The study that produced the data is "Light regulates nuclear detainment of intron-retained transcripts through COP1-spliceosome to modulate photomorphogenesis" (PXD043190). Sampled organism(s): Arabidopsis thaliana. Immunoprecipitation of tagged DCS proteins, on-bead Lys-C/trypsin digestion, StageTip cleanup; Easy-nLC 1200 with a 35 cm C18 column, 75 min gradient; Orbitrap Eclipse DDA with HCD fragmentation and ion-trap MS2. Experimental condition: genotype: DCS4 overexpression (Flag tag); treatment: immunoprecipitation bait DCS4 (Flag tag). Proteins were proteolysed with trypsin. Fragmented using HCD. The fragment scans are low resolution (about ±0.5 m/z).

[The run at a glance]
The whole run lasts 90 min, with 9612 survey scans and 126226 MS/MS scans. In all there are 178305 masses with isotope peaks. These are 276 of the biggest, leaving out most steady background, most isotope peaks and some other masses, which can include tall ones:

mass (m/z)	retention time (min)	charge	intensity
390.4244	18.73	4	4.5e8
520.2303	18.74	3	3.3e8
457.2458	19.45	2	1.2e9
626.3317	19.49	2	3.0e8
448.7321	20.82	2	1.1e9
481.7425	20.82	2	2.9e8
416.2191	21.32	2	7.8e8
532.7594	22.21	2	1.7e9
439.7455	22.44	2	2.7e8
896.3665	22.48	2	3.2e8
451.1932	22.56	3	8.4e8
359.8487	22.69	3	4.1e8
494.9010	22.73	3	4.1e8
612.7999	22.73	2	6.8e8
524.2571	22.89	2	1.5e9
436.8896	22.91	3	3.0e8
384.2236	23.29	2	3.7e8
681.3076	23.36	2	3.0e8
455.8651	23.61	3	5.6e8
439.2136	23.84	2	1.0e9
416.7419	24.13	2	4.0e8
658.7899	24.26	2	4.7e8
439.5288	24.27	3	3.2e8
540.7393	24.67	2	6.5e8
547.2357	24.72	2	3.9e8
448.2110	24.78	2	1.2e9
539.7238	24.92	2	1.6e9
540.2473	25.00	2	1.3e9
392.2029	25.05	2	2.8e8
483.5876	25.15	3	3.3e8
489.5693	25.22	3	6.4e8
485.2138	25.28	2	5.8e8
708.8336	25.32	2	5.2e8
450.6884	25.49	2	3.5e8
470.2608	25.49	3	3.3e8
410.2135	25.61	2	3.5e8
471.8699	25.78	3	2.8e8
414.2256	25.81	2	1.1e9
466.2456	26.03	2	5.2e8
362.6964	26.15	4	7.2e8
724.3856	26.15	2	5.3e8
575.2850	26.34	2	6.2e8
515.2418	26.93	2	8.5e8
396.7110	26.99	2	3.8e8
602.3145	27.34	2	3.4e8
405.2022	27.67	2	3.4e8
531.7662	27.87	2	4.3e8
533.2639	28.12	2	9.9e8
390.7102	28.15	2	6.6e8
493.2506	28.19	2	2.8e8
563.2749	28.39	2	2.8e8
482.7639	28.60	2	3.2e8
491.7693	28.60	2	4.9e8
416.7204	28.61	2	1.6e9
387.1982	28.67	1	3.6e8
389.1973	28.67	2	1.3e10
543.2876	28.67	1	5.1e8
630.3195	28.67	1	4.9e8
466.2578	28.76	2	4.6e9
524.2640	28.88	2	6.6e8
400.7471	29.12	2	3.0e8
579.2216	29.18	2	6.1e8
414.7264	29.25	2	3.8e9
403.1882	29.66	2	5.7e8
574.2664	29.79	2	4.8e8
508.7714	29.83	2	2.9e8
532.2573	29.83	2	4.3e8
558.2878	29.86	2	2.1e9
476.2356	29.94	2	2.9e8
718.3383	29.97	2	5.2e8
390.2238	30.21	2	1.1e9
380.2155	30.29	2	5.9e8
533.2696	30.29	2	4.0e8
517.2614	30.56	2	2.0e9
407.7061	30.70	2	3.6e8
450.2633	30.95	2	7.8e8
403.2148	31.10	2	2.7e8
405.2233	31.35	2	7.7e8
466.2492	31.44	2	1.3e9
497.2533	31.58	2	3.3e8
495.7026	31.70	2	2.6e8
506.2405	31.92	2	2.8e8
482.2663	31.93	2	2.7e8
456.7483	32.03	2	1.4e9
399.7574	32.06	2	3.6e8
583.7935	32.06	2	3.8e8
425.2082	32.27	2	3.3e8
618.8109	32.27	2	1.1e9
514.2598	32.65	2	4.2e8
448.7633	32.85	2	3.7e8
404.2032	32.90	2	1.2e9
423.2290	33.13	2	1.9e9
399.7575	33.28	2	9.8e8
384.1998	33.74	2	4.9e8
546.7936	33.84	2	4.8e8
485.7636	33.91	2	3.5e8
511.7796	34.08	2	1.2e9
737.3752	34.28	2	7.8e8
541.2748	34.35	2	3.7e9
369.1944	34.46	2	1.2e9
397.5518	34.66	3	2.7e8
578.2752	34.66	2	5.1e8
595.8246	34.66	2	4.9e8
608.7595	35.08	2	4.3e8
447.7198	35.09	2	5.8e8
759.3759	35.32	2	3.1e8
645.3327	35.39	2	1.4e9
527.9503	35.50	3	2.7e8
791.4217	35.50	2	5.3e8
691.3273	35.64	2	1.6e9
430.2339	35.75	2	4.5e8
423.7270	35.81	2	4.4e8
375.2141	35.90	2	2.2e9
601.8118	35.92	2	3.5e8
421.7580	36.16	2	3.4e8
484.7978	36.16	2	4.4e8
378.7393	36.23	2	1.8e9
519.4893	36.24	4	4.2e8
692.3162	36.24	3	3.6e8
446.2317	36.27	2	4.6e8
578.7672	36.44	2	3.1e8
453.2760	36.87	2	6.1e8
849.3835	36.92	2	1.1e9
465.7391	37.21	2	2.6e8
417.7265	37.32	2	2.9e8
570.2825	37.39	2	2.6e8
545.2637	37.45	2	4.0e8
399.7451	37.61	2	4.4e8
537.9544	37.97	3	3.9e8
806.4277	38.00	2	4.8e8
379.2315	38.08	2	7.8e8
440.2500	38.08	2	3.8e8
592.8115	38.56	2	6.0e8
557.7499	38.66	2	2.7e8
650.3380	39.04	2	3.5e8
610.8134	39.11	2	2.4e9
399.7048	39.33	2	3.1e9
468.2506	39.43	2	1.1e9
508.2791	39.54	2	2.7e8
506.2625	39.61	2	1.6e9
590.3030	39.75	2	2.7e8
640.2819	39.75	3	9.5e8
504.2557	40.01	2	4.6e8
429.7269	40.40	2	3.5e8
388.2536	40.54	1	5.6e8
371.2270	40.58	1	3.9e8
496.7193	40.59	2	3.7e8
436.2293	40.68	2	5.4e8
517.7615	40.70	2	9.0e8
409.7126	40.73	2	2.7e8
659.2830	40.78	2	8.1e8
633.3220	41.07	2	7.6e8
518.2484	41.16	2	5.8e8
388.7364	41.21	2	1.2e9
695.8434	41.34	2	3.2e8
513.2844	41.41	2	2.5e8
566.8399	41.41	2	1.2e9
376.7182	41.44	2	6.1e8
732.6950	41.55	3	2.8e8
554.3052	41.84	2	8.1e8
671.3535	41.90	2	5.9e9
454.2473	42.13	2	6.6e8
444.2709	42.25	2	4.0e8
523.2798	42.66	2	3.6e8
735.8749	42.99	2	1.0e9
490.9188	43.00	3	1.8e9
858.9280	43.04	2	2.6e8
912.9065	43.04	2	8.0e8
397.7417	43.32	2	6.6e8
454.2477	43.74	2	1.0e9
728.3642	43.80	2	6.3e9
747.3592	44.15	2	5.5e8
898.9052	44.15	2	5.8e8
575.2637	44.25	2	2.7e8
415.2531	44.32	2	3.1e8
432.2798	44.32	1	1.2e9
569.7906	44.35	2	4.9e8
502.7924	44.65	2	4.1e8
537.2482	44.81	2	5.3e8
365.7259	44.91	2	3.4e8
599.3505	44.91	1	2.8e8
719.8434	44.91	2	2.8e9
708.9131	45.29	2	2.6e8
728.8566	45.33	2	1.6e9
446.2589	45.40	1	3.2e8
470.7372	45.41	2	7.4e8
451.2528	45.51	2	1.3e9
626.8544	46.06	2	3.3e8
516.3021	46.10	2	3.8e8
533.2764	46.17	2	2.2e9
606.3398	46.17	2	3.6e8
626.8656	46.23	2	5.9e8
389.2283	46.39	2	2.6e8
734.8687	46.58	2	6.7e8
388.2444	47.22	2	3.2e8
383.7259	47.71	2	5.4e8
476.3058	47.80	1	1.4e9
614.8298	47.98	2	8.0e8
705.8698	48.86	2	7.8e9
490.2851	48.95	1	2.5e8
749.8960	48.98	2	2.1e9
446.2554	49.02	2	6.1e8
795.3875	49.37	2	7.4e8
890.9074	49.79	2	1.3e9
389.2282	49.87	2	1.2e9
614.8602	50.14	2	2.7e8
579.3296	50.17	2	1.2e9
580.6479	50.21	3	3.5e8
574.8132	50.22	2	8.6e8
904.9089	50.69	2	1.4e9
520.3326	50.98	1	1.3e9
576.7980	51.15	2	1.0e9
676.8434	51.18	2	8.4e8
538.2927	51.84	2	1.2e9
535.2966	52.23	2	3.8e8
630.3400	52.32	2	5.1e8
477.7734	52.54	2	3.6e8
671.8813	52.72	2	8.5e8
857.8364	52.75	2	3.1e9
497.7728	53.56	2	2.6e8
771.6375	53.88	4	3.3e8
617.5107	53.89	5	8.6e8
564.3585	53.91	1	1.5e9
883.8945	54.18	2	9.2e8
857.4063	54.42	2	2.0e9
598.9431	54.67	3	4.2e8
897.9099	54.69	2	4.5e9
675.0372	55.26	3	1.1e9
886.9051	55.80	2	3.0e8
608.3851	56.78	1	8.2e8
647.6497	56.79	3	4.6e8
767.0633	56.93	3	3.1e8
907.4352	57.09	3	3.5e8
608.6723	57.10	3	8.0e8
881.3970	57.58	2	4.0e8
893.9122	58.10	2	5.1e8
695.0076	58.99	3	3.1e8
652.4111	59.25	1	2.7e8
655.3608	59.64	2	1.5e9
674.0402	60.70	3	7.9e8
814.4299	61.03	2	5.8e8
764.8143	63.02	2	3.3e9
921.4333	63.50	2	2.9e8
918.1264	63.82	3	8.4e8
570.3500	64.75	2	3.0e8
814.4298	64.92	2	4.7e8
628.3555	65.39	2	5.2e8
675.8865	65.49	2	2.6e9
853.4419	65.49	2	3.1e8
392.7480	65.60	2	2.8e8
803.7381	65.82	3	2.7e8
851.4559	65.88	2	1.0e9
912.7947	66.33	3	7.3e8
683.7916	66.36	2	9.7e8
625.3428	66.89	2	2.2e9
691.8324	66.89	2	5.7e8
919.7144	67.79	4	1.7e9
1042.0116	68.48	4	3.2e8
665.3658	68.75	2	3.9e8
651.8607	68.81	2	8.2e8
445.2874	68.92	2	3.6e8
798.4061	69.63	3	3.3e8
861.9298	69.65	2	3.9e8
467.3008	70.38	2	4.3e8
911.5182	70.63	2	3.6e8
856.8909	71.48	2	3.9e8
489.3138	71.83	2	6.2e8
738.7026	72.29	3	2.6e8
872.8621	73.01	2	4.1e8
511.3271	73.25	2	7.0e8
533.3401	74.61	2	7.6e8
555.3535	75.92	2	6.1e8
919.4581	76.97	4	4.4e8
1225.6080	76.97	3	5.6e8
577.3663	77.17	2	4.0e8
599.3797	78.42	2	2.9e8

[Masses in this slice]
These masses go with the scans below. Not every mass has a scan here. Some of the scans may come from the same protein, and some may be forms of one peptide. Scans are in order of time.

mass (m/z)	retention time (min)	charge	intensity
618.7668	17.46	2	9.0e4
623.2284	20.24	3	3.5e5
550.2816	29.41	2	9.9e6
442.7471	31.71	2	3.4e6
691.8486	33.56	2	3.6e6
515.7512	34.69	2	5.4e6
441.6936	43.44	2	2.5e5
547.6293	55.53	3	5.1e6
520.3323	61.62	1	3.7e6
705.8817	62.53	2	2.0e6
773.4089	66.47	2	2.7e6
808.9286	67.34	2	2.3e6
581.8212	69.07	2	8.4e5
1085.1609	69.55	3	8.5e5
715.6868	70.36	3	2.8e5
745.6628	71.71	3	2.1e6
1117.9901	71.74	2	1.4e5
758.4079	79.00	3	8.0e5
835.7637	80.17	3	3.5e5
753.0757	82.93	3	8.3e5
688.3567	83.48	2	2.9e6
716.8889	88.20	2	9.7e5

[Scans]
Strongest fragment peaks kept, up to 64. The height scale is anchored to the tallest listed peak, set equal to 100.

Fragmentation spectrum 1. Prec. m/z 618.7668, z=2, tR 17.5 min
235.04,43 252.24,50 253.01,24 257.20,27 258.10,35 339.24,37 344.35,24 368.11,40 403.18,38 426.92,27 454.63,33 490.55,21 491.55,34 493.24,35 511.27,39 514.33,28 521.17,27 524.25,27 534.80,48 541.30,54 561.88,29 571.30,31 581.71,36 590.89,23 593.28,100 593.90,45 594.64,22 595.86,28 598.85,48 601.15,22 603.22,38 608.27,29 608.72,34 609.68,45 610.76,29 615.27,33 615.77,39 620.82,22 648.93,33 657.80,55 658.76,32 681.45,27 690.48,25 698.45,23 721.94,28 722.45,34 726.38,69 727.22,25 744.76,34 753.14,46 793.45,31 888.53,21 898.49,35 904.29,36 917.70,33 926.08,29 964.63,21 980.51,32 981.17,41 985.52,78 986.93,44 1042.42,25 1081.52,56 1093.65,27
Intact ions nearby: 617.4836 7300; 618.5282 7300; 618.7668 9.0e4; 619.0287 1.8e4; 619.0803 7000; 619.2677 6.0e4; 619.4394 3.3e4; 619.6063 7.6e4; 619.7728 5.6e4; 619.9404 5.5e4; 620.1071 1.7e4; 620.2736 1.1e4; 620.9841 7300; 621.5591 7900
Peak assignments:
m/z 257.20: y2
m/z 514.33: y4
m/z 726.38: y6
m/z 898.49: y8
m/z 985.52: y9
m/z 252.24: b2
m/z 339.24: b3
m/z 511.27: b5
m/z 608.27: b6
m/z 426.92: b8 2+
m/z 980.51: b9
m/z 1081.52: b10
m/z 609.68: p-H2O 2+
m/z 727.22: y6 M+1
Suggested sequence: HNSATPDEQTH
Confidence: firm, 99%

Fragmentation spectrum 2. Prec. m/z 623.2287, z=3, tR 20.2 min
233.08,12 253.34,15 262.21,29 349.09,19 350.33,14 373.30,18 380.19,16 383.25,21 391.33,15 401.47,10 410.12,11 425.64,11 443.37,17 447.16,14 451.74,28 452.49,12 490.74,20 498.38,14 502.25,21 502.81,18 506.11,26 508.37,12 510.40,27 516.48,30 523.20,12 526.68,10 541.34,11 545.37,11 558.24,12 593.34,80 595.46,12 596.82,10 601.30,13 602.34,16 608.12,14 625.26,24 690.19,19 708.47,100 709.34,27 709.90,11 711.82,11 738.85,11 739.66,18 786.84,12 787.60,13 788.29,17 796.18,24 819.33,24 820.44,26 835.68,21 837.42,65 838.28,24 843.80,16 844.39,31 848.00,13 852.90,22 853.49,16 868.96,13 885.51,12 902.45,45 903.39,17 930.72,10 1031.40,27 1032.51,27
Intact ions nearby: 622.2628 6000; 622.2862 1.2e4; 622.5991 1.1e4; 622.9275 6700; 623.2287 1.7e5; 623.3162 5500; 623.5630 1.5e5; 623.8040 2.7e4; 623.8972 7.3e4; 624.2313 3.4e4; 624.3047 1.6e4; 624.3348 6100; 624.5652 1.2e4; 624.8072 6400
Peak assignments:
m/z 262.21: y2
m/z 391.33: y3
m/z 593.34: y5
m/z 708.47: y6
m/z 837.42: y7
m/z 541.34: y9 2+
m/z 601.30: b5
m/z 902.45: b8
m/z 451.74: b8 2+
m/z 1031.40: b9
m/z 516.48: b9 2+
m/z 373.30: y3-H2O
m/z 502.25: a4
m/z 709.34: y6 M+1
m/z 838.28: y7 M+1
m/z 903.39: b8 M+1
Suggested sequence: YNDHAGEDEEDSDEDK
Confidence: firm, 99%

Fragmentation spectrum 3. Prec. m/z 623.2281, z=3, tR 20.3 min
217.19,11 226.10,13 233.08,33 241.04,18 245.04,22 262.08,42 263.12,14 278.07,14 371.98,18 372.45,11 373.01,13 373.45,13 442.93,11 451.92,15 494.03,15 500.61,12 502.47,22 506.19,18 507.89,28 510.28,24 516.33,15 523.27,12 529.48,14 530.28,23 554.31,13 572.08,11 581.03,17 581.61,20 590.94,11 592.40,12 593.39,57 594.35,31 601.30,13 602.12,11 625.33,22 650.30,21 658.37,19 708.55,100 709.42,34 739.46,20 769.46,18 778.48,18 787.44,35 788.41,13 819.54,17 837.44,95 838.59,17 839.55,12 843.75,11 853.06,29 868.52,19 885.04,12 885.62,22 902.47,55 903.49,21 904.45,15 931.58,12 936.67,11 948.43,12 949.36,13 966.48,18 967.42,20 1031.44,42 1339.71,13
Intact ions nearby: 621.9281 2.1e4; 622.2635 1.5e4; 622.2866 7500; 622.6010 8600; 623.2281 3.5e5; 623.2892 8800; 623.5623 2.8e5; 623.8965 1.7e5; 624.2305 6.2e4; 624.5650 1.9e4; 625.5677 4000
Same precursor as scan 2 and at about the same time. Recurring here: scan 2's b8, b8 2+, b9, b9 2+, y2, y5, y6 and y7.
Peak assignments:
m/z 262.08: y2
m/z 506.19: y4
m/z 593.39: y5
m/z 708.55: y6
m/z 837.44: y7
m/z 966.48: y8
m/z 530.28: b4
m/z 601.30: b5
m/z 658.37: b6
m/z 787.44: b7
m/z 902.47: b8
m/z 451.92: b8 2+
m/z 1031.44: b9
m/z 516.33: b9 2+
m/z 581.03: b10 2+
m/z 739.46: b13 2+
m/z 948.43: y8-H2O
m/z 769.46: b7-H2O
m/z 442.93: b8-H2O 2+
m/z 709.42: y6 M+1
m/z 788.41: b7 M+1
m/z 838.59: y7 M+1
m/z 903.49: b8 M+1
Suggested sequence: YNDHAGEDEEDSDEDK
Confidence: firm, 99%

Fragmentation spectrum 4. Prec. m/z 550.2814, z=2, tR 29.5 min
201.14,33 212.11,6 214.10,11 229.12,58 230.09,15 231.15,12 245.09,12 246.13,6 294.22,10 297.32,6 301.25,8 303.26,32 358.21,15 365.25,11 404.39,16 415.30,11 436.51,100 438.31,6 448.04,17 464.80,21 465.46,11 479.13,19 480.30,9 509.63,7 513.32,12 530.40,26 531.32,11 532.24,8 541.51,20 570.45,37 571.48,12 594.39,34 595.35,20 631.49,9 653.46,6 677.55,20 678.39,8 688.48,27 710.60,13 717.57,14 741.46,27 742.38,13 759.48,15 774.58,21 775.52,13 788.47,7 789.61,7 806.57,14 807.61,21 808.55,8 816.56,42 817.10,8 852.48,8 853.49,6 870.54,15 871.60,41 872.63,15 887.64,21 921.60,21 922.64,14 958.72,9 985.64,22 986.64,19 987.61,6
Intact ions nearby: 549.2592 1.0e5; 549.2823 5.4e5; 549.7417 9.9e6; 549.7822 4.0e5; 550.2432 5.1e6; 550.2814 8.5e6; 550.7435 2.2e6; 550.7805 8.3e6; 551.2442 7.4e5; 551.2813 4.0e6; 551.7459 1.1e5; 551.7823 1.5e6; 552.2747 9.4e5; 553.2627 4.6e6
Peak assignments:
m/z 303.26: y3
m/z 513.32: y5
m/z 570.45: y6
m/z 717.57: y7
m/z 774.58: y8
m/z 871.60: y9
m/z 436.51: y9 2+
m/z 985.64: y11
m/z 229.12: b4
m/z 530.40: b7
m/z 212.11: b4-NH3
m/z 365.25: b6-H2O
m/z 201.14: a4
m/z 541.51: p-H2O 2+
m/z 531.32: b7 M+1
m/z 571.48: y6 M+1
m/z 775.52: y8 M+1
m/z 872.63: y9 M+1
Suggested sequence: GGGGPGM[+15.9949]GPIGVK
Confidence: firm, 99%

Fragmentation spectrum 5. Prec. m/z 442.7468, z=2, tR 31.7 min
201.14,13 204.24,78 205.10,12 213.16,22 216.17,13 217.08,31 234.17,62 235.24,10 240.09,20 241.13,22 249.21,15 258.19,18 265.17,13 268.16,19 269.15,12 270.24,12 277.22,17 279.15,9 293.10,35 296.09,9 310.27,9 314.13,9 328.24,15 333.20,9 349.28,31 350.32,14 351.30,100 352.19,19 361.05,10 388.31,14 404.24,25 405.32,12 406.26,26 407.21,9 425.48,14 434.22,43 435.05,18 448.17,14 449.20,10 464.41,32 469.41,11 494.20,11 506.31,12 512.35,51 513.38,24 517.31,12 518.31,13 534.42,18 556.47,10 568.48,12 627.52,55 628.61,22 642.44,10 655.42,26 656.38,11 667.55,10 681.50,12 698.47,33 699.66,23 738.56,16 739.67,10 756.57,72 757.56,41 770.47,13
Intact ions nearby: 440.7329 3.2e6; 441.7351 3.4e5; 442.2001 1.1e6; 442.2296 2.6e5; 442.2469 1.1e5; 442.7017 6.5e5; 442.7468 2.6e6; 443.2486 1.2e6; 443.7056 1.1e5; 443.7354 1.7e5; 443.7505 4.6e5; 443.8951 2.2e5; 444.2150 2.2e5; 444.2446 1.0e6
Peak assignments:
m/z 204.24: y2
m/z 351.30: y3
m/z 464.41: y4
m/z 627.52: y5
m/z 756.57: y6
m/z 258.19: b2
m/z 534.42: b4
m/z 681.50: b5
m/z 738.56: b6
m/z 241.13: b2-NH3
m/z 404.24: b3-NH3
m/z 434.22: p-H2O 2+
m/z 352.19: y3 M+1
m/z 628.61: y5 M+1
m/z 757.56: y6 M+1
Suggested sequence: KEYLFGK
Confidence: firm, 98%

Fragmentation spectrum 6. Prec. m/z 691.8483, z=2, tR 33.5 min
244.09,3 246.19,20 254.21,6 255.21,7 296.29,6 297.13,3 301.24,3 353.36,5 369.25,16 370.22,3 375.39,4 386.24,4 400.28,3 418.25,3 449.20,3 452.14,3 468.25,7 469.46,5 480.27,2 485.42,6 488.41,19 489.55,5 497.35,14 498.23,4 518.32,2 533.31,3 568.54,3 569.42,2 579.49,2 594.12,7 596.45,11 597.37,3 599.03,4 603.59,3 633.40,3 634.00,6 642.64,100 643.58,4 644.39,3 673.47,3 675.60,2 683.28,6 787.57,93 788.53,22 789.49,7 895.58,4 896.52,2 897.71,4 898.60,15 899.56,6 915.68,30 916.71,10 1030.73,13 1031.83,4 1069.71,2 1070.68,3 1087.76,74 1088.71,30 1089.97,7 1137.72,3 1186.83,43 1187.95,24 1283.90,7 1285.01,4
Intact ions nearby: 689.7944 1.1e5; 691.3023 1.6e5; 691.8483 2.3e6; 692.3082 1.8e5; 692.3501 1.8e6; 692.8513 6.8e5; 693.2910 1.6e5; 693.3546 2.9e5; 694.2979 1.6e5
Peak assignments:
m/z 246.19: y2
m/z 375.39: y3
m/z 488.41: y4
m/z 603.59: y5
m/z 787.57: y7
m/z 915.68: y8
m/z 1030.73: y9
m/z 1087.76: y10
m/z 1186.83: y11
m/z 594.12: y11 2+
m/z 1283.90: y12
m/z 642.64: y12 2+
m/z 296.29: b3
m/z 353.36: b4
m/z 596.45: b6
m/z 895.58: b9
m/z 1137.72: b11
m/z 673.47: y6-NH3
m/z 897.71: y8-H2O
m/z 898.60: y8-NH3
m/z 1069.71: y10-H2O
m/z 1070.68: y10-NH3
m/z 579.49: b6-NH3
m/z 675.60: b7-H2O
m/z 489.55: y4 M+1
m/z 597.37: b6 M+1
m/z 788.53: y7 M+1
m/z 896.52: b9 M+1
m/z 899.56: y8-NH3 M+1
m/z 916.71: y8 M+1
m/z 1031.83: y9 M+1
m/z 1088.71: y10 M+1
m/z 1187.95: y11 M+1
m/z 1285.01: y12 M+1
Suggested sequence: VPVGDQPSDIEAR
Confidence: firm, 99%

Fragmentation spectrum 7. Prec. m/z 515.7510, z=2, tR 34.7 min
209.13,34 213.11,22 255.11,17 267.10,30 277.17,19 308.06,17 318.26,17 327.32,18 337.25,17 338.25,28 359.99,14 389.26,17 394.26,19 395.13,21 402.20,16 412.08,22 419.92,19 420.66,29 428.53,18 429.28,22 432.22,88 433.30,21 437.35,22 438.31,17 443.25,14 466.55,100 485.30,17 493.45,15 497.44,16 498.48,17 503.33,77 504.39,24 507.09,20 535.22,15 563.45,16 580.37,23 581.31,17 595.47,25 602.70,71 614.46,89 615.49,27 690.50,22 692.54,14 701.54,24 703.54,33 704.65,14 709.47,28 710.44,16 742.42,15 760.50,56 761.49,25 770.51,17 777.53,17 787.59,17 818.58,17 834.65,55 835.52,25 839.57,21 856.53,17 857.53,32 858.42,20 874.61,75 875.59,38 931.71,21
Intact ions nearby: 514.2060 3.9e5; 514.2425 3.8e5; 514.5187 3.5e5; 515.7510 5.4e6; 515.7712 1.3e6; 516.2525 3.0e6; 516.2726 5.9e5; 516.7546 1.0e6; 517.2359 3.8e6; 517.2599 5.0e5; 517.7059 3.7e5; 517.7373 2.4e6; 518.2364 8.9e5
Peak assignments:
m/z 432.22: y3
m/z 503.33: y4
m/z 602.70: y5
m/z 703.54: y6
m/z 760.50: y7
m/z 874.61: y8
m/z 429.28: b5
m/z 507.09: p-H2O 2+
m/z 433.30: y3 M+1
m/z 504.39: y4 M+1
m/z 704.65: y6 M+1
m/z 761.49: y7 M+1
m/z 875.59: y8 M+1
Suggested sequence: GVNGTVAHEF
Confidence: firm, 99%

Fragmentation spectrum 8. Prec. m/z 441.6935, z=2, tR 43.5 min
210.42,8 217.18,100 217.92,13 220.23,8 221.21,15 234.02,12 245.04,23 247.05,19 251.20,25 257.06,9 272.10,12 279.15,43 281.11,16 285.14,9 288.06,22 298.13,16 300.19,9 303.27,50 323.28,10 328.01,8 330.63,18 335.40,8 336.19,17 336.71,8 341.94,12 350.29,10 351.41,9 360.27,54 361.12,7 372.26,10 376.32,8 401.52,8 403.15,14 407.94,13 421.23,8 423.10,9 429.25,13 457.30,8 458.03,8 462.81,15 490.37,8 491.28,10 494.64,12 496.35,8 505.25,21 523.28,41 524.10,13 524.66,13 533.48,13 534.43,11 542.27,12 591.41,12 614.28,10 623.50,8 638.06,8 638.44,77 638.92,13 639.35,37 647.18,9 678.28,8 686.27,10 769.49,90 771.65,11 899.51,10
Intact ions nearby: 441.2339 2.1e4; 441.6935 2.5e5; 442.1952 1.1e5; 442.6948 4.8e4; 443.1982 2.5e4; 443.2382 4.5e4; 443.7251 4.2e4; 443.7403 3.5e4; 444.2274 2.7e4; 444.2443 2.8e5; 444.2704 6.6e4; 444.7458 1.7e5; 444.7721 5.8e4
Peak assignments:
m/z 303.27: y2
m/z 523.28: y4
m/z 638.44: y5
m/z 769.49: y6
m/z 376.32: y6-H2O 2+
m/z 217.18: a2
m/z 360.27: y3 or b3
m/z 524.10: y4 M+1
Suggested sequence: LMDYGFH
Confidence: good, 95%

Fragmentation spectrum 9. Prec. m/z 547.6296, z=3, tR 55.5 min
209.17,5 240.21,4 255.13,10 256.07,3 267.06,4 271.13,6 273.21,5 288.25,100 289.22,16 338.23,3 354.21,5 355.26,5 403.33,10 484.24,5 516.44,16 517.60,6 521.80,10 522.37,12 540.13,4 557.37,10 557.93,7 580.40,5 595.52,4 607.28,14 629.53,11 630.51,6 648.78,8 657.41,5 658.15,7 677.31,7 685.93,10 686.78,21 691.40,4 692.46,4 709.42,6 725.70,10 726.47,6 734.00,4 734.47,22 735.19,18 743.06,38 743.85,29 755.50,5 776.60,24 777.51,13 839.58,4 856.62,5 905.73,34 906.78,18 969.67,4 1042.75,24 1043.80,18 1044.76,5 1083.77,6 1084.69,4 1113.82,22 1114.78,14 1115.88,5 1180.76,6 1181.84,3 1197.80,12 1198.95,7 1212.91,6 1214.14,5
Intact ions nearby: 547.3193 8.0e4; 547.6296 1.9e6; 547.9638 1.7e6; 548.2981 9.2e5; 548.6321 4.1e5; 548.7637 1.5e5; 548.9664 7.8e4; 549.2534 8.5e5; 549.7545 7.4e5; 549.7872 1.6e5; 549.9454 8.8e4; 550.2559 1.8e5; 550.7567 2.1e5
Relative to scan 7, this peptide measures about 610.38 Da heavier. Shifted by that mass: that scan's y3 to 1042.75 (y8 here), y4 to 1113.82 (y9 here), y5 to 1212.91 (y10 here).
Peak assignments:
m/z 288.25: y2
m/z 403.33: y3
m/z 516.44: y4
m/z 629.53: y5
m/z 776.60: y6
m/z 905.73: y7
m/z 1042.75: y8
m/z 521.80: y8 2+
m/z 1113.82: y9
m/z 557.37: y9 2+
m/z 1212.91: y10
m/z 607.28: y10 2+
m/z 657.41: y11 2+
m/z 685.93: y12 2+
m/z 743.06: y13 2+
m/z 517.60: y4 M+1
m/z 630.51: y5 M+1
m/z 777.51: y6 M+1
m/z 906.78: y7 M+1
m/z 1043.80: y8 M+1
m/z 1114.78: y9 M+1
Suggested sequence: GVNGTVAHEFIIDLR
Confidence: firm, 99%

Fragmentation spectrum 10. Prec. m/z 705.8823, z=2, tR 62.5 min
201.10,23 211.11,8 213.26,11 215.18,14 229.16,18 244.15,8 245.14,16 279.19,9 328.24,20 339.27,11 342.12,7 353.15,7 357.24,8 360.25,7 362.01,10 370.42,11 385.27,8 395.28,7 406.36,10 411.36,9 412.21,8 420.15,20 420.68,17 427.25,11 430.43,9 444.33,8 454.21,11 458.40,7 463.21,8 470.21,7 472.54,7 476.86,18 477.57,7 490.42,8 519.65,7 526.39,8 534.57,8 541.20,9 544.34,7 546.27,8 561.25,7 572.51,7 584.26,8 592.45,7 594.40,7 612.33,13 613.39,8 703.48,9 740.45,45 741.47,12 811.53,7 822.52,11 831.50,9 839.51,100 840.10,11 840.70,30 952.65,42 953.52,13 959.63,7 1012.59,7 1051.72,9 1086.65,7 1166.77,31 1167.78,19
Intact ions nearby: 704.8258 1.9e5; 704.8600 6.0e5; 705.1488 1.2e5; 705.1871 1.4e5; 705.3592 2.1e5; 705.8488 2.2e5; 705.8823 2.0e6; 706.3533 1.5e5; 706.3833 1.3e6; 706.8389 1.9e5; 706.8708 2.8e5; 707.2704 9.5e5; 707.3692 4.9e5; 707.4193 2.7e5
Peak assignments:
m/z 245.14: y2
m/z 360.25: y3
m/z 572.51: y5
m/z 353.15: b3
m/z 454.21: b4
m/z 541.20: b5
m/z 612.33: b6
m/z 740.45: b7
m/z 839.51: b8
m/z 952.65: b9
m/z 476.86: b9 2+
m/z 1051.72: b10
m/z 1166.77: b11
m/z 594.40: b6-H2O
m/z 822.52: b8-NH3
m/z 811.53: a8
m/z 741.47: b7 M+1
m/z 953.52: b9 M+1
m/z 1167.78: b11 M+1
Suggested sequence: TNHTSAQVIVDLL
Confidence: firm, 99%

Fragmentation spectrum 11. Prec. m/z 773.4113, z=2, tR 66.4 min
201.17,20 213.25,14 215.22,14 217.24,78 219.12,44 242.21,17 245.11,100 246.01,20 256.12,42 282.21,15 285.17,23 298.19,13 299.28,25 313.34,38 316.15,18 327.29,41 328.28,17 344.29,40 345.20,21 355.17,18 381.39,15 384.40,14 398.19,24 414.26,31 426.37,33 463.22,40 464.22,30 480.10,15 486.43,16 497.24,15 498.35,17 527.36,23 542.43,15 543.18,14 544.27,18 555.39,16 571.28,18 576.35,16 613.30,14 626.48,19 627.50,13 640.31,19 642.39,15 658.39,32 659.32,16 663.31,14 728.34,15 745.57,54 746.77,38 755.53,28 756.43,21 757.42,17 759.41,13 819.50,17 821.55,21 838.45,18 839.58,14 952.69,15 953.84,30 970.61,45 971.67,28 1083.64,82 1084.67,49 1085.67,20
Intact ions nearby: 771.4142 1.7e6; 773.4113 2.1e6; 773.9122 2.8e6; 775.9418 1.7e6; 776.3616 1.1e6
Peak assignments:
m/z 219.12: y2
m/z 463.22: y4
m/z 576.35: y5
m/z 256.12: b3
m/z 327.29: b4
m/z 426.37: b5
m/z 497.24: b6
m/z 626.48: b7
m/z 755.53: b8
m/z 970.61: b10
m/z 1083.64: b11
m/z 201.17: y2-H2O
m/z 838.45: b9-H2O
m/z 952.69: b10-H2O
m/z 299.28: a4
m/z 971.67: b10 M+1
m/z 1084.67: b11 M+1
Suggested sequence: IAAAVAEETNLPFVT
Confidence: firm, 98%

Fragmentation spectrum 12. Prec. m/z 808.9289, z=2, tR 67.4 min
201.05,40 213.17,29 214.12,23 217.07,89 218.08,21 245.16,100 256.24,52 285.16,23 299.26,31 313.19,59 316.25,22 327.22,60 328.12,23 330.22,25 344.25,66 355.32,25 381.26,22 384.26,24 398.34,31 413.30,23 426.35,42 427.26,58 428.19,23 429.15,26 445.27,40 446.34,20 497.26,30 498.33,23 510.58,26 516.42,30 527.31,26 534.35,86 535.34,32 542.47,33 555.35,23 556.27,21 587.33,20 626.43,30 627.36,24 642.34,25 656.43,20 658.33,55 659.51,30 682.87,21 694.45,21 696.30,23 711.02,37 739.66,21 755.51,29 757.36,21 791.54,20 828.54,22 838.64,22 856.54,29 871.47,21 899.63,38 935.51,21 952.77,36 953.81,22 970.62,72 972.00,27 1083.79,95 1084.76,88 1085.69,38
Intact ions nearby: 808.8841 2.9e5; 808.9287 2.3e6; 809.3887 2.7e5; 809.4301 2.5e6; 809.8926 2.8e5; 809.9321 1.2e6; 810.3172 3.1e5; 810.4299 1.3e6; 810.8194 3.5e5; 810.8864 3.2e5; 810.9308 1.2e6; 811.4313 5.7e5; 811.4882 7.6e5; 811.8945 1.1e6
Relative to scan 11, the neutral mass is about 71.04 Da heavier. Shared peaks include scan 11's b3, b4, b5, b6, b7, b8, b10 and b11. Shifted by that mass: scan 11's y4 to 534.35 (y5 here).
Peak assignments:
m/z 534.35: y5
m/z 256.24: b3
m/z 327.22: b4
m/z 426.35: b5
m/z 497.26: b6
m/z 626.43: b7
m/z 755.51: b8
m/z 856.54: b9
m/z 970.62: b10
m/z 1083.79: b11
m/z 299.26: a4
m/z 398.34: a5
m/z 828.54: a9
m/z 535.34: y5 M+1
Suggested sequence: IAAAVAEETNLPFVTA
Confidence: firm, 99%

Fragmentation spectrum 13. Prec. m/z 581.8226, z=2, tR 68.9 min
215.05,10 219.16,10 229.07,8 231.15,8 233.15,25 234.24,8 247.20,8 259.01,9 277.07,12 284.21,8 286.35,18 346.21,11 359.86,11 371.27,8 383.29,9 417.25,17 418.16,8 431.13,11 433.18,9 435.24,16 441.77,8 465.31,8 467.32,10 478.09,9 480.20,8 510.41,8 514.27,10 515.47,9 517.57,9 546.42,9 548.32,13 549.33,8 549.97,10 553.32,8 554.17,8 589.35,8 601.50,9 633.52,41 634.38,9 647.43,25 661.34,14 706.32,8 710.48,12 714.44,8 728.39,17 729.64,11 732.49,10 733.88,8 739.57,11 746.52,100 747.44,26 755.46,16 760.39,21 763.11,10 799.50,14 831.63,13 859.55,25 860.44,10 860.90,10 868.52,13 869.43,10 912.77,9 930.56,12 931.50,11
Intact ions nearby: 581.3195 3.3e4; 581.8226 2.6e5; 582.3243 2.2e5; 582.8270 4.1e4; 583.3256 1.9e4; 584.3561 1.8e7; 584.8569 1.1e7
Peak assignments:
m/z 233.15: y2
m/z 746.52: y7
m/z 346.21: b3
m/z 633.52: b6
m/z 859.55: b8
m/z 930.56: b9
m/z 799.50: y8-H2O
m/z 728.39: b7-H2O
m/z 417.25: b4 or y4
m/z 634.38: b6 M+1
m/z 747.44: y7 M+1
m/z 860.44: b8 M+1
Suggested sequence: VVM[+15.9949]ATDLLALT
Confidence: firm, 99%

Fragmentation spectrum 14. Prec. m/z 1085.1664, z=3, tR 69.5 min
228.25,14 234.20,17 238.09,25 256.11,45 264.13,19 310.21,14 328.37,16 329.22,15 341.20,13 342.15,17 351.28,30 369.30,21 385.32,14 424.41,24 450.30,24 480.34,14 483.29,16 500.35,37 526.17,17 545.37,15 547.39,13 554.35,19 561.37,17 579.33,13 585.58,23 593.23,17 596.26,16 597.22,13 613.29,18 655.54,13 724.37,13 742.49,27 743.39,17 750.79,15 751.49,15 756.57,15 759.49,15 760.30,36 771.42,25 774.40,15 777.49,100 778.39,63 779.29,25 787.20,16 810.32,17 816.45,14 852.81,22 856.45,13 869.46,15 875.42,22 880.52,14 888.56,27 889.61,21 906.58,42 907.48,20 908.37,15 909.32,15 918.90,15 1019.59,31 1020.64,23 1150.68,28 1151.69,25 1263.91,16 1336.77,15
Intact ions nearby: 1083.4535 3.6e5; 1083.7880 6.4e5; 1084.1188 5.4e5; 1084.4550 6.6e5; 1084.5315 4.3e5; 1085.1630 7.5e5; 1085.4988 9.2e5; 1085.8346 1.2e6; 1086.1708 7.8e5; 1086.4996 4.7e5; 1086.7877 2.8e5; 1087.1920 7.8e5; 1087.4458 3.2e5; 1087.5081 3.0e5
Peak assignments:
m/z 234.20: y2
m/z 450.30: y4
m/z 579.33: y5
m/z 777.49: y7
m/z 906.58: y8
m/z 1019.59: y9
m/z 1150.68: y10
m/z 760.30: y14 2+
m/z 596.26: b5
m/z 880.52: b7
m/z 561.37: y5-H2O
m/z 759.49: y7-H2O
m/z 778.39: y7 M+1
m/z 907.48: y8 M+1
m/z 1020.64: y9 M+1
m/z 1151.69: y10 M+1
Suggested sequence: LM[+15.9949]DYGFHGPTMSWPVPGTLMIEPTESESK
Confidence: fair, 75%
Also possible: LMDYGFHGPTM[+15.9949]SWPVPGTLMIEPTESESK (speculative, 10%)
The site of the modification is ambiguous.

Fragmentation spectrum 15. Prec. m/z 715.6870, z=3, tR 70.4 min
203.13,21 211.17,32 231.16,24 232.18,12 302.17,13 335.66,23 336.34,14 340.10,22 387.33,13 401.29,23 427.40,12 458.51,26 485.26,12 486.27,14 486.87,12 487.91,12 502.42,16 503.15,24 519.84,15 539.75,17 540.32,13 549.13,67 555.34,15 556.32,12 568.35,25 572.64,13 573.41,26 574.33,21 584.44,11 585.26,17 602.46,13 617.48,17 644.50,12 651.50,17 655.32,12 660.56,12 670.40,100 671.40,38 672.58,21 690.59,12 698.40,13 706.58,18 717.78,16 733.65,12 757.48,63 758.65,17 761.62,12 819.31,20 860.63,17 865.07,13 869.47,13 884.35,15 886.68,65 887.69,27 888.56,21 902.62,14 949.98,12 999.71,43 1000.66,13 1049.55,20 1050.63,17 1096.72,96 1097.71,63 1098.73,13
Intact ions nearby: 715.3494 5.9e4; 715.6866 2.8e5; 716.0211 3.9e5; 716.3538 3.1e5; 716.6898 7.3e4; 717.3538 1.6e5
Peak assignments:
m/z 401.29: y3
m/z 502.42: y4
m/z 573.41: y5
m/z 670.40: y6
m/z 757.48: y7
m/z 886.68: y8
m/z 999.71: y9
m/z 1096.72: y10
m/z 549.13: y10 2+
m/z 231.16: b2
m/z 387.33: b4
m/z 902.62: b8
m/z 1049.55: b9
m/z 555.34: y5-H2O
m/z 869.47: y8-NH3
m/z 698.40: b7-H2O
m/z 203.13: a2
m/z 302.17: a3
m/z 671.40: y6 M+1
m/z 758.65: y7 M+1
m/z 887.69: y8 M+1
m/z 1000.66: y9 M+1
m/z 1097.71: y10 M+1
Suggested sequence: TEVGLTDWFPLESPATPER
Confidence: firm, 99%

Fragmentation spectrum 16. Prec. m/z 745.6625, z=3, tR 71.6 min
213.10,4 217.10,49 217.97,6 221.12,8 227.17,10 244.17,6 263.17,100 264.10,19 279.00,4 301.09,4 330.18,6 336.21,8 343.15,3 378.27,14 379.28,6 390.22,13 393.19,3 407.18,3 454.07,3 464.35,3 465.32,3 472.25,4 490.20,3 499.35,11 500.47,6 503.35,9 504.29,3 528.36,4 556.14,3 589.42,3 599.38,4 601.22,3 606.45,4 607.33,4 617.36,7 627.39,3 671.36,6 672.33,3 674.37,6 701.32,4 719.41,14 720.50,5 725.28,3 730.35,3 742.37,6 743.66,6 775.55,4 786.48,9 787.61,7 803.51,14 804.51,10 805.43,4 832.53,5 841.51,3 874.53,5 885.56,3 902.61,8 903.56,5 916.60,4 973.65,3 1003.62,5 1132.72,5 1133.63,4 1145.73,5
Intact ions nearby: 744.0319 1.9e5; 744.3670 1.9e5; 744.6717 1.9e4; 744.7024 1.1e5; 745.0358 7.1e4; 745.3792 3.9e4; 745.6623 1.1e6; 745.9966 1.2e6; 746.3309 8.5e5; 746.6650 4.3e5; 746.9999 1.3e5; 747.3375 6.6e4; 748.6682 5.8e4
Peak assignments:
m/z 263.17: y2
m/z 378.27: y3
m/z 217.10: b2
m/z 330.18: b3
m/z 719.41: b6
m/z 832.53: b7
m/z 1003.62: b9
m/z 701.32: b6-H2O
m/z 720.50: b6 M+1
Suggested sequence: SEIPEYLNGEVAGDYGYDPF
Confidence: good, 85%

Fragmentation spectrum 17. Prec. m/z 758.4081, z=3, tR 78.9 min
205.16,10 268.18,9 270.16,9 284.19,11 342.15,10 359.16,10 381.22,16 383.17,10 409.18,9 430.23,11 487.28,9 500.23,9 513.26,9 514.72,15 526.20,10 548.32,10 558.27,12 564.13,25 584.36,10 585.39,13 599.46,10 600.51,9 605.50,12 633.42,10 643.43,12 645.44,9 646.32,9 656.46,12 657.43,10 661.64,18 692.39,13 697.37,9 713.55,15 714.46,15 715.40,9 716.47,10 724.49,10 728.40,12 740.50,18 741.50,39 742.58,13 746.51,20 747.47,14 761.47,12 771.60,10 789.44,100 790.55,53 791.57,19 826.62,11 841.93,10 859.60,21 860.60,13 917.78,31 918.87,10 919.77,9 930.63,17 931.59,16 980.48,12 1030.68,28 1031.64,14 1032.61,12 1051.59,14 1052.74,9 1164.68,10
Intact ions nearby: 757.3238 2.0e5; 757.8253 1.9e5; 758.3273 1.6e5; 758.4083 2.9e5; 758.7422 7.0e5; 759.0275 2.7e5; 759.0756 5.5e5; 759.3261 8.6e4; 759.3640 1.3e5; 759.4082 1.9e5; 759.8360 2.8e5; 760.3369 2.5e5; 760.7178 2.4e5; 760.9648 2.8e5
Relative to scan 13, the neutral mass is about 1110.57 Da heavier. Recurring here: scan 13's b6, b8 and b9.
Peak assignments:
m/z 205.16: y2
m/z 409.18: y4
m/z 692.39: y7
m/z 789.44: y8
m/z 917.78: y9
m/z 1030.68: y10
m/z 633.42: b6
m/z 746.51: b7
m/z 859.60: b8
m/z 930.63: b9
m/z 564.13: b11-H2O 2+
m/z 790.55: y8 M+1
m/z 860.60: b8 M+1
m/z 918.87: y9 M+1
m/z 1031.64: y10 M+1
Suggested sequence: VVM[+15.9949]ATDLLALTVLKPPGEFGAD
Confidence: good, 90%

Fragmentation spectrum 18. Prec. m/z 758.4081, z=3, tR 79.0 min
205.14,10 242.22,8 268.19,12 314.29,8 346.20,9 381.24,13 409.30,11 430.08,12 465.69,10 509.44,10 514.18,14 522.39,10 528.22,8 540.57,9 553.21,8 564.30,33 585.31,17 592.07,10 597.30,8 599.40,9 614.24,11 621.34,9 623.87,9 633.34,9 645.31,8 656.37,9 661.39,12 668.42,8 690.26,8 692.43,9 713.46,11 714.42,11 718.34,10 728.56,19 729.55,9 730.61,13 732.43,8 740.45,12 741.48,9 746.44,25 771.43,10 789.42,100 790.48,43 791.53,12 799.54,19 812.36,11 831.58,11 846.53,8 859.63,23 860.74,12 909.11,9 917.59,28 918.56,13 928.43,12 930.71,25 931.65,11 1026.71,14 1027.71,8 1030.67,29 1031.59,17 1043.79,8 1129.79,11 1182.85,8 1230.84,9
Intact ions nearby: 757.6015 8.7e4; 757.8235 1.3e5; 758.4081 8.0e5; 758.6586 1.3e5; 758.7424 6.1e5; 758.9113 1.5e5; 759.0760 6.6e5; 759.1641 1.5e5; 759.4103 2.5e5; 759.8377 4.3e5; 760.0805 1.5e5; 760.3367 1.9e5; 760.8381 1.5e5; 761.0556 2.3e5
The same precursor as scan 17 and at about the same time. Recurring here: that scan's b8, b9, y2, y4, y7, y8, y9 and y10.
Peak assignments:
m/z 205.14: y2
m/z 409.30: y4
m/z 692.43: y7
m/z 789.42: y8
m/z 917.59: y9
m/z 1030.67: y10
m/z 1129.79: y11
m/z 1230.84: y12
m/z 346.20: b3
m/z 633.34: b6
m/z 746.44: b7
m/z 859.63: b8
m/z 930.71: b9
m/z 1043.79: b10
m/z 771.43: y8-H2O
m/z 728.56: b7-H2O
m/z 564.30: b11-H2O 2+
m/z 729.55: b7-H2O M+1
m/z 790.48: y8 M+1
m/z 860.74: b8 M+1
m/z 918.56: y9 M+1
m/z 931.65: b9 M+1
m/z 1031.59: y10 M+1
Suggested sequence: VVM[+15.9949]ATDLLALTVLKPPGEFGAD
Confidence: firm, 99%

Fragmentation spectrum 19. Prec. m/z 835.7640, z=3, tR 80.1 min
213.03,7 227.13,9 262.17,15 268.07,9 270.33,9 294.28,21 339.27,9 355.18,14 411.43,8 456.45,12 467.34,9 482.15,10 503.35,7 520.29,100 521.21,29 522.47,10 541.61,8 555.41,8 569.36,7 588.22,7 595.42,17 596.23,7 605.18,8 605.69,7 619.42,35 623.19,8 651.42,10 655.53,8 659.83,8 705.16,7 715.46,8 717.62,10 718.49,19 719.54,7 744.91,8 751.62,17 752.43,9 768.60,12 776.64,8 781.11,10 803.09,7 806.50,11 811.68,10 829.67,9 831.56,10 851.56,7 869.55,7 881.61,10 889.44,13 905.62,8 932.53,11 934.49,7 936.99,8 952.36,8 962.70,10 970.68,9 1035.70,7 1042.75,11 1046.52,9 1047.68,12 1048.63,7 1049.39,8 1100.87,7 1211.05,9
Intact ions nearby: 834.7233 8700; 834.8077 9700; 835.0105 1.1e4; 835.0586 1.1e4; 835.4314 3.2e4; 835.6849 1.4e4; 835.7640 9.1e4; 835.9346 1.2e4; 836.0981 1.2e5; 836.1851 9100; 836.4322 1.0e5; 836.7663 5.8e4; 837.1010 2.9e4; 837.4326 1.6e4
Peak assignments:
m/z 294.28: y2
m/z 520.29: y4
m/z 619.42: y5
m/z 718.49: y6
m/z 831.56: y7
m/z 932.53: y8
m/z 1047.68: y9
m/z 869.55: y15 2+
m/z 768.60: b8
m/z 881.61: b9
m/z 503.35: y4-NH3
m/z 595.42: b6-NH3
m/z 651.42: b7-H2O
m/z 1035.70: b11-H2O
m/z 521.21: y4 M+1
m/z 596.23: b6-NH3 M+1
m/z 719.54: y6 M+1
m/z 1048.63: y9 M+1
Suggested sequence: EAALNLGVLTAEEFDTLVVPEKM[+15.9949]
Confidence: good, 90%

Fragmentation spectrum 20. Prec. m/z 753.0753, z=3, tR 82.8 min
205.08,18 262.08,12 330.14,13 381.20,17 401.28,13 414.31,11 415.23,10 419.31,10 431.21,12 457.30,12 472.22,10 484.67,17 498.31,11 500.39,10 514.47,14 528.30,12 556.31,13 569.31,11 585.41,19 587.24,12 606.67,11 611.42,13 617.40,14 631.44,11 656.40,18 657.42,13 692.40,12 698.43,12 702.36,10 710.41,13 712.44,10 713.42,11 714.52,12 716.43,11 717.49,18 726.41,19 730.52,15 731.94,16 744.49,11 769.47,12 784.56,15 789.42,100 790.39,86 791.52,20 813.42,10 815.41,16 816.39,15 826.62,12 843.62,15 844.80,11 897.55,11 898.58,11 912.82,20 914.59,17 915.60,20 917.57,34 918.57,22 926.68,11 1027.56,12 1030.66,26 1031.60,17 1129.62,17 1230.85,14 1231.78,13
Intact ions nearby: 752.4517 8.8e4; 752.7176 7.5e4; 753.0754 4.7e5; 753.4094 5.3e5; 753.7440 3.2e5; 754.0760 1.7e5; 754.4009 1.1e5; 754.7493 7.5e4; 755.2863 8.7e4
Relative to scan 17, the neutral mass is about 16.00 Da lighter. Recurring here: that scan's y2, y7, y8, y9 and y10. Shifted by that mass: scan 17's b6 to 617.40, b7 to 730.52, b8 to 843.62, b9 to 914.59.
Peak assignments:
m/z 205.08: y2
m/z 262.08: y3
m/z 692.40: y7
m/z 789.42: y8
m/z 917.57: y9
m/z 1030.66: y10
m/z 1129.62: y11
m/z 1230.85: y12
m/z 401.28: b4
m/z 617.40: b6
m/z 730.52: b7
m/z 843.62: b8
m/z 914.59: b9
m/z 712.44: b7-H2O
m/z 1027.56: b10 or b20 2+
m/z 918.57: y9 M+1
m/z 1031.60: y10 M+1
m/z 1231.78: y12 M+1
Suggested sequence: VVMATDLLALTVLKPPGEFGAD
Confidence: firm, 99%

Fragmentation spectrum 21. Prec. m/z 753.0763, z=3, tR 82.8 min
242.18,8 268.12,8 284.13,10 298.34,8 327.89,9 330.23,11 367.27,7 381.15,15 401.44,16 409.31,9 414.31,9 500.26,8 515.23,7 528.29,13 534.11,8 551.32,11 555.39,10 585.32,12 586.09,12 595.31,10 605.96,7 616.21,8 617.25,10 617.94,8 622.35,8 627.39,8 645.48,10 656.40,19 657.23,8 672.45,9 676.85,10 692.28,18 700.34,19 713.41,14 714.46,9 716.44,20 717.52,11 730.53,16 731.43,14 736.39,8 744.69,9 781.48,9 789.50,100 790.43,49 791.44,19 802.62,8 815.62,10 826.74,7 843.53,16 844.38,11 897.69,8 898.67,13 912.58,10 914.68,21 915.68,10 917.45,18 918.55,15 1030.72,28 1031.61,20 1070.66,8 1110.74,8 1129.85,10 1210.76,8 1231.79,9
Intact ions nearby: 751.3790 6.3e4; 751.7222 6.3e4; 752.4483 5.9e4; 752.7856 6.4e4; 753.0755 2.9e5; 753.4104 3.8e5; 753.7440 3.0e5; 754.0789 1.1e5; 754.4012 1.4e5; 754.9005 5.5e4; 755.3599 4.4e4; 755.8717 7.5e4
Same precursor as scan 20 and at about the same time. Shared peaks include scan 20's b7, b8, b9, y7, y8, y9, y10 and y11.
Peak assignments:
m/z 409.31: y4
m/z 595.31: y6
m/z 692.28: y7
m/z 789.50: y8
m/z 917.45: y9
m/z 1030.72: y10
m/z 1129.85: y11
m/z 616.21: y12 2+
m/z 672.45: y13 2+
m/z 330.23: b3
m/z 401.44: b4
m/z 617.25: b6
m/z 730.53: b7
m/z 843.53: b8
m/z 914.68: b9
m/z 1070.66: y21-H2O 2+
m/z 1110.74: b11-H2O
m/z 815.62: a8
m/z 790.43: y8 M+1
m/z 844.38: b8 M+1
m/z 915.68: b9 M+1
m/z 1031.61: y10 M+1
Suggested sequence: VVMATDLLALTVLKPPGEFGAD
Confidence: firm, 99%

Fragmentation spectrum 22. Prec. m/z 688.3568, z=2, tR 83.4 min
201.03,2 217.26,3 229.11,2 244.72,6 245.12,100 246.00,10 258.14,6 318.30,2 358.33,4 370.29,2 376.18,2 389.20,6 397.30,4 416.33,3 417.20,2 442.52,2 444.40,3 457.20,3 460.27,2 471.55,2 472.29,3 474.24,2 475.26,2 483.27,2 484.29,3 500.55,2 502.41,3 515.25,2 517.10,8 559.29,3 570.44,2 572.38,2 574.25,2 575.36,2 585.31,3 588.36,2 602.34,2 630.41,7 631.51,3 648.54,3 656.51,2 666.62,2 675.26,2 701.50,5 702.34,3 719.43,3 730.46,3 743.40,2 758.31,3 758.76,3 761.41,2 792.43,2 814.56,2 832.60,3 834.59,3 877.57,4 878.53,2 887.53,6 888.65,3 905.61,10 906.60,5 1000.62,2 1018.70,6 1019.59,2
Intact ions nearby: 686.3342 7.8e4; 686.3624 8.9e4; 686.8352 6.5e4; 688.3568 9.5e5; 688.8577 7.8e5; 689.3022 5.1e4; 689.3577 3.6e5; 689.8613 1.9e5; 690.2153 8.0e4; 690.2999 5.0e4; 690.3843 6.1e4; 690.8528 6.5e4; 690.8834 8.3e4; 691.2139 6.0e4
Peak assignments:
m/z 245.12: y2
m/z 358.33: y3
m/z 258.14: b2
m/z 389.20: b3
m/z 502.41: b4
m/z 559.29: b5
m/z 630.41: b6
m/z 701.50: b7
m/z 758.31: b8
m/z 905.61: b9
m/z 1018.70: b10
m/z 484.29: b4-H2O
m/z 887.53: b9-H2O
m/z 1000.62: b10-H2O
m/z 474.24: a4
m/z 631.51: b6 M+1
m/z 702.34: b7 M+1
m/z 888.65: b9-H2O M+1
m/z 906.60: b9 M+1
m/z 1019.59: b10 M+1
Suggested sequence: WAMLGAAGFIIPE
Confidence: firm, 99%

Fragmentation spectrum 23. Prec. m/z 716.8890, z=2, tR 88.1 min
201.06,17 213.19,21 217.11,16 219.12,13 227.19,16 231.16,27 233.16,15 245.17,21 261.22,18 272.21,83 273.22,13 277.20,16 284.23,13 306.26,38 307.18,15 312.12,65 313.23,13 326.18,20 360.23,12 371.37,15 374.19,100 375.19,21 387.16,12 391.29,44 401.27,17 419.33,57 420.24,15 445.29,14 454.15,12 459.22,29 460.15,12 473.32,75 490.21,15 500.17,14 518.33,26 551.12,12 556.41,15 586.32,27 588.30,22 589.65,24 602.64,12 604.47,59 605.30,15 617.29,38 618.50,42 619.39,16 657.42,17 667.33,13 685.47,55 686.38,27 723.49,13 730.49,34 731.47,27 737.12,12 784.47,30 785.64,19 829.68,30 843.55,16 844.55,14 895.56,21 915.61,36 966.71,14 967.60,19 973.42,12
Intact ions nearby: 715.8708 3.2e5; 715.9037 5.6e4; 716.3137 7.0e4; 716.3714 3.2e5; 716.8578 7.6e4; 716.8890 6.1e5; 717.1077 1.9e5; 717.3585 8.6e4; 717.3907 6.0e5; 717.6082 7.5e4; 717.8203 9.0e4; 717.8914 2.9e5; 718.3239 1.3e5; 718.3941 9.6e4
Peak assignments:
m/z 231.16: y2
m/z 360.23: y3
m/z 604.47: y5
m/z 915.61: y8
m/z 272.21: b3
m/z 419.33: b4
m/z 518.33: b5
m/z 730.49: b7
m/z 829.68: b8
m/z 401.27: b4-H2O
m/z 391.29: a4
m/z 420.24: b4 M+1
m/z 605.30: y5 M+1
Suggested sequence: SALFVPDVPFEVL
Confidence: firm, 99%

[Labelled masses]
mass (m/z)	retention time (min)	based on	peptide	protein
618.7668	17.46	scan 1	HNSATPDEQTH	GLDP1
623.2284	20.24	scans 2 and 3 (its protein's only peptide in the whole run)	YNDHAGEDEEDSDEDK	DUF309 domain-containing protein (A0A178VWN8) (rests on one peptide)
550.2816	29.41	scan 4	GGGGPGM[+15.9949]GPIGVK	GLDP1 (or a close relative)
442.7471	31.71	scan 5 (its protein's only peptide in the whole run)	KEYLFGK	XTH12 (or a close relative) (rests on one peptide)
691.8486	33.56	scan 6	VPVGDQPSDIEAR	DRP3B (or a close relative)
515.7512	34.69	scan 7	GVNGTVAHEF	GLDP1 (or a close relative)
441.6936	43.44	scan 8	LMDYGFH	GLDP1 (or a close relative)
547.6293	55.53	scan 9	GVNGTVAHEFIIDLR	GLDP1 (or a close relative)
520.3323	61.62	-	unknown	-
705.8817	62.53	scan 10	TNHTSAQVIVDLL	MFP2
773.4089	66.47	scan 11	IAAAVAEETNLPFVT	FUM1 (or a close relative)
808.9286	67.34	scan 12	IAAAVAEETNLPFVTA	FUM1 (or a close relative)
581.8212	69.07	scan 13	VVM[+15.9949]ATDLLALT	GLDP1 (or a close relative)
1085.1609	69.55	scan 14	LM[+15.9949]DYGFHGPTMSWPVPGTLMIEPTESESK (site uncertain)	GLDP1 (or a close relative)
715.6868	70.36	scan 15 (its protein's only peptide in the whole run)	TEVGLTDWFPLESPATPER	XDH1 (rests on one peptide)
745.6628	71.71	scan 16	SEIPEYLNGEVAGDYGYDPF	LHCB5
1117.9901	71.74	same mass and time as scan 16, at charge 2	SEIPEYLNGEVAGDYGYDPF	LHCB5
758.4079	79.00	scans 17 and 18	VVM[+15.9949]ATDLLALTVLKPPGEFGAD	GLDP1
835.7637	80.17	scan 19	EAALNLGVLTAEEFDTLVVPEKM[+15.9949]	FUM1
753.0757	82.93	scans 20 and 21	VVMATDLLALTVLKPPGEFGAD	GLDP1
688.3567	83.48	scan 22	WAMLGAAGFIIPE	LHCB5
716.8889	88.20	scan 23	SALFVPDVPFEVL	DRP3B (or a close relative)

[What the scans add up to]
- Scans 1, 4, 7, 8, 9, 13, 14, 17, 18, 20 and 21: 8 peptides of Glycine dehydrogenase (decarboxylating) 1, mitochondrial (GLDP1, Q94B78). These scans cover residues 83-93, 310-331, 781-793, 877-891 and 908-936 of its 1037 residues. 6 of the peptides could also come from a close relative.
- Scans 6 and 23: 2 peptides of Dynamin-related protein 3B (DRP3B, Q8LFT2). These scans cover residues 164-176 and 420-432 of its 780 residues. Each could also come from a close relative.
- Scans 11, 12 and 19: 3 peptides of Fumarate hydratase 1, mitochondrial (FUM1, P93033). These scans cover residues 274-289 and 465-487 of its 492 residues. 2 of the peptides could also come from a close relative.
- Scans 16 and 22: 2 peptides of Chlorophyll a-b binding protein CP26, chloroplastic (LHCB5, Q9XF89). These scans cover residues 79-98 and 120-132 of its 280 residues.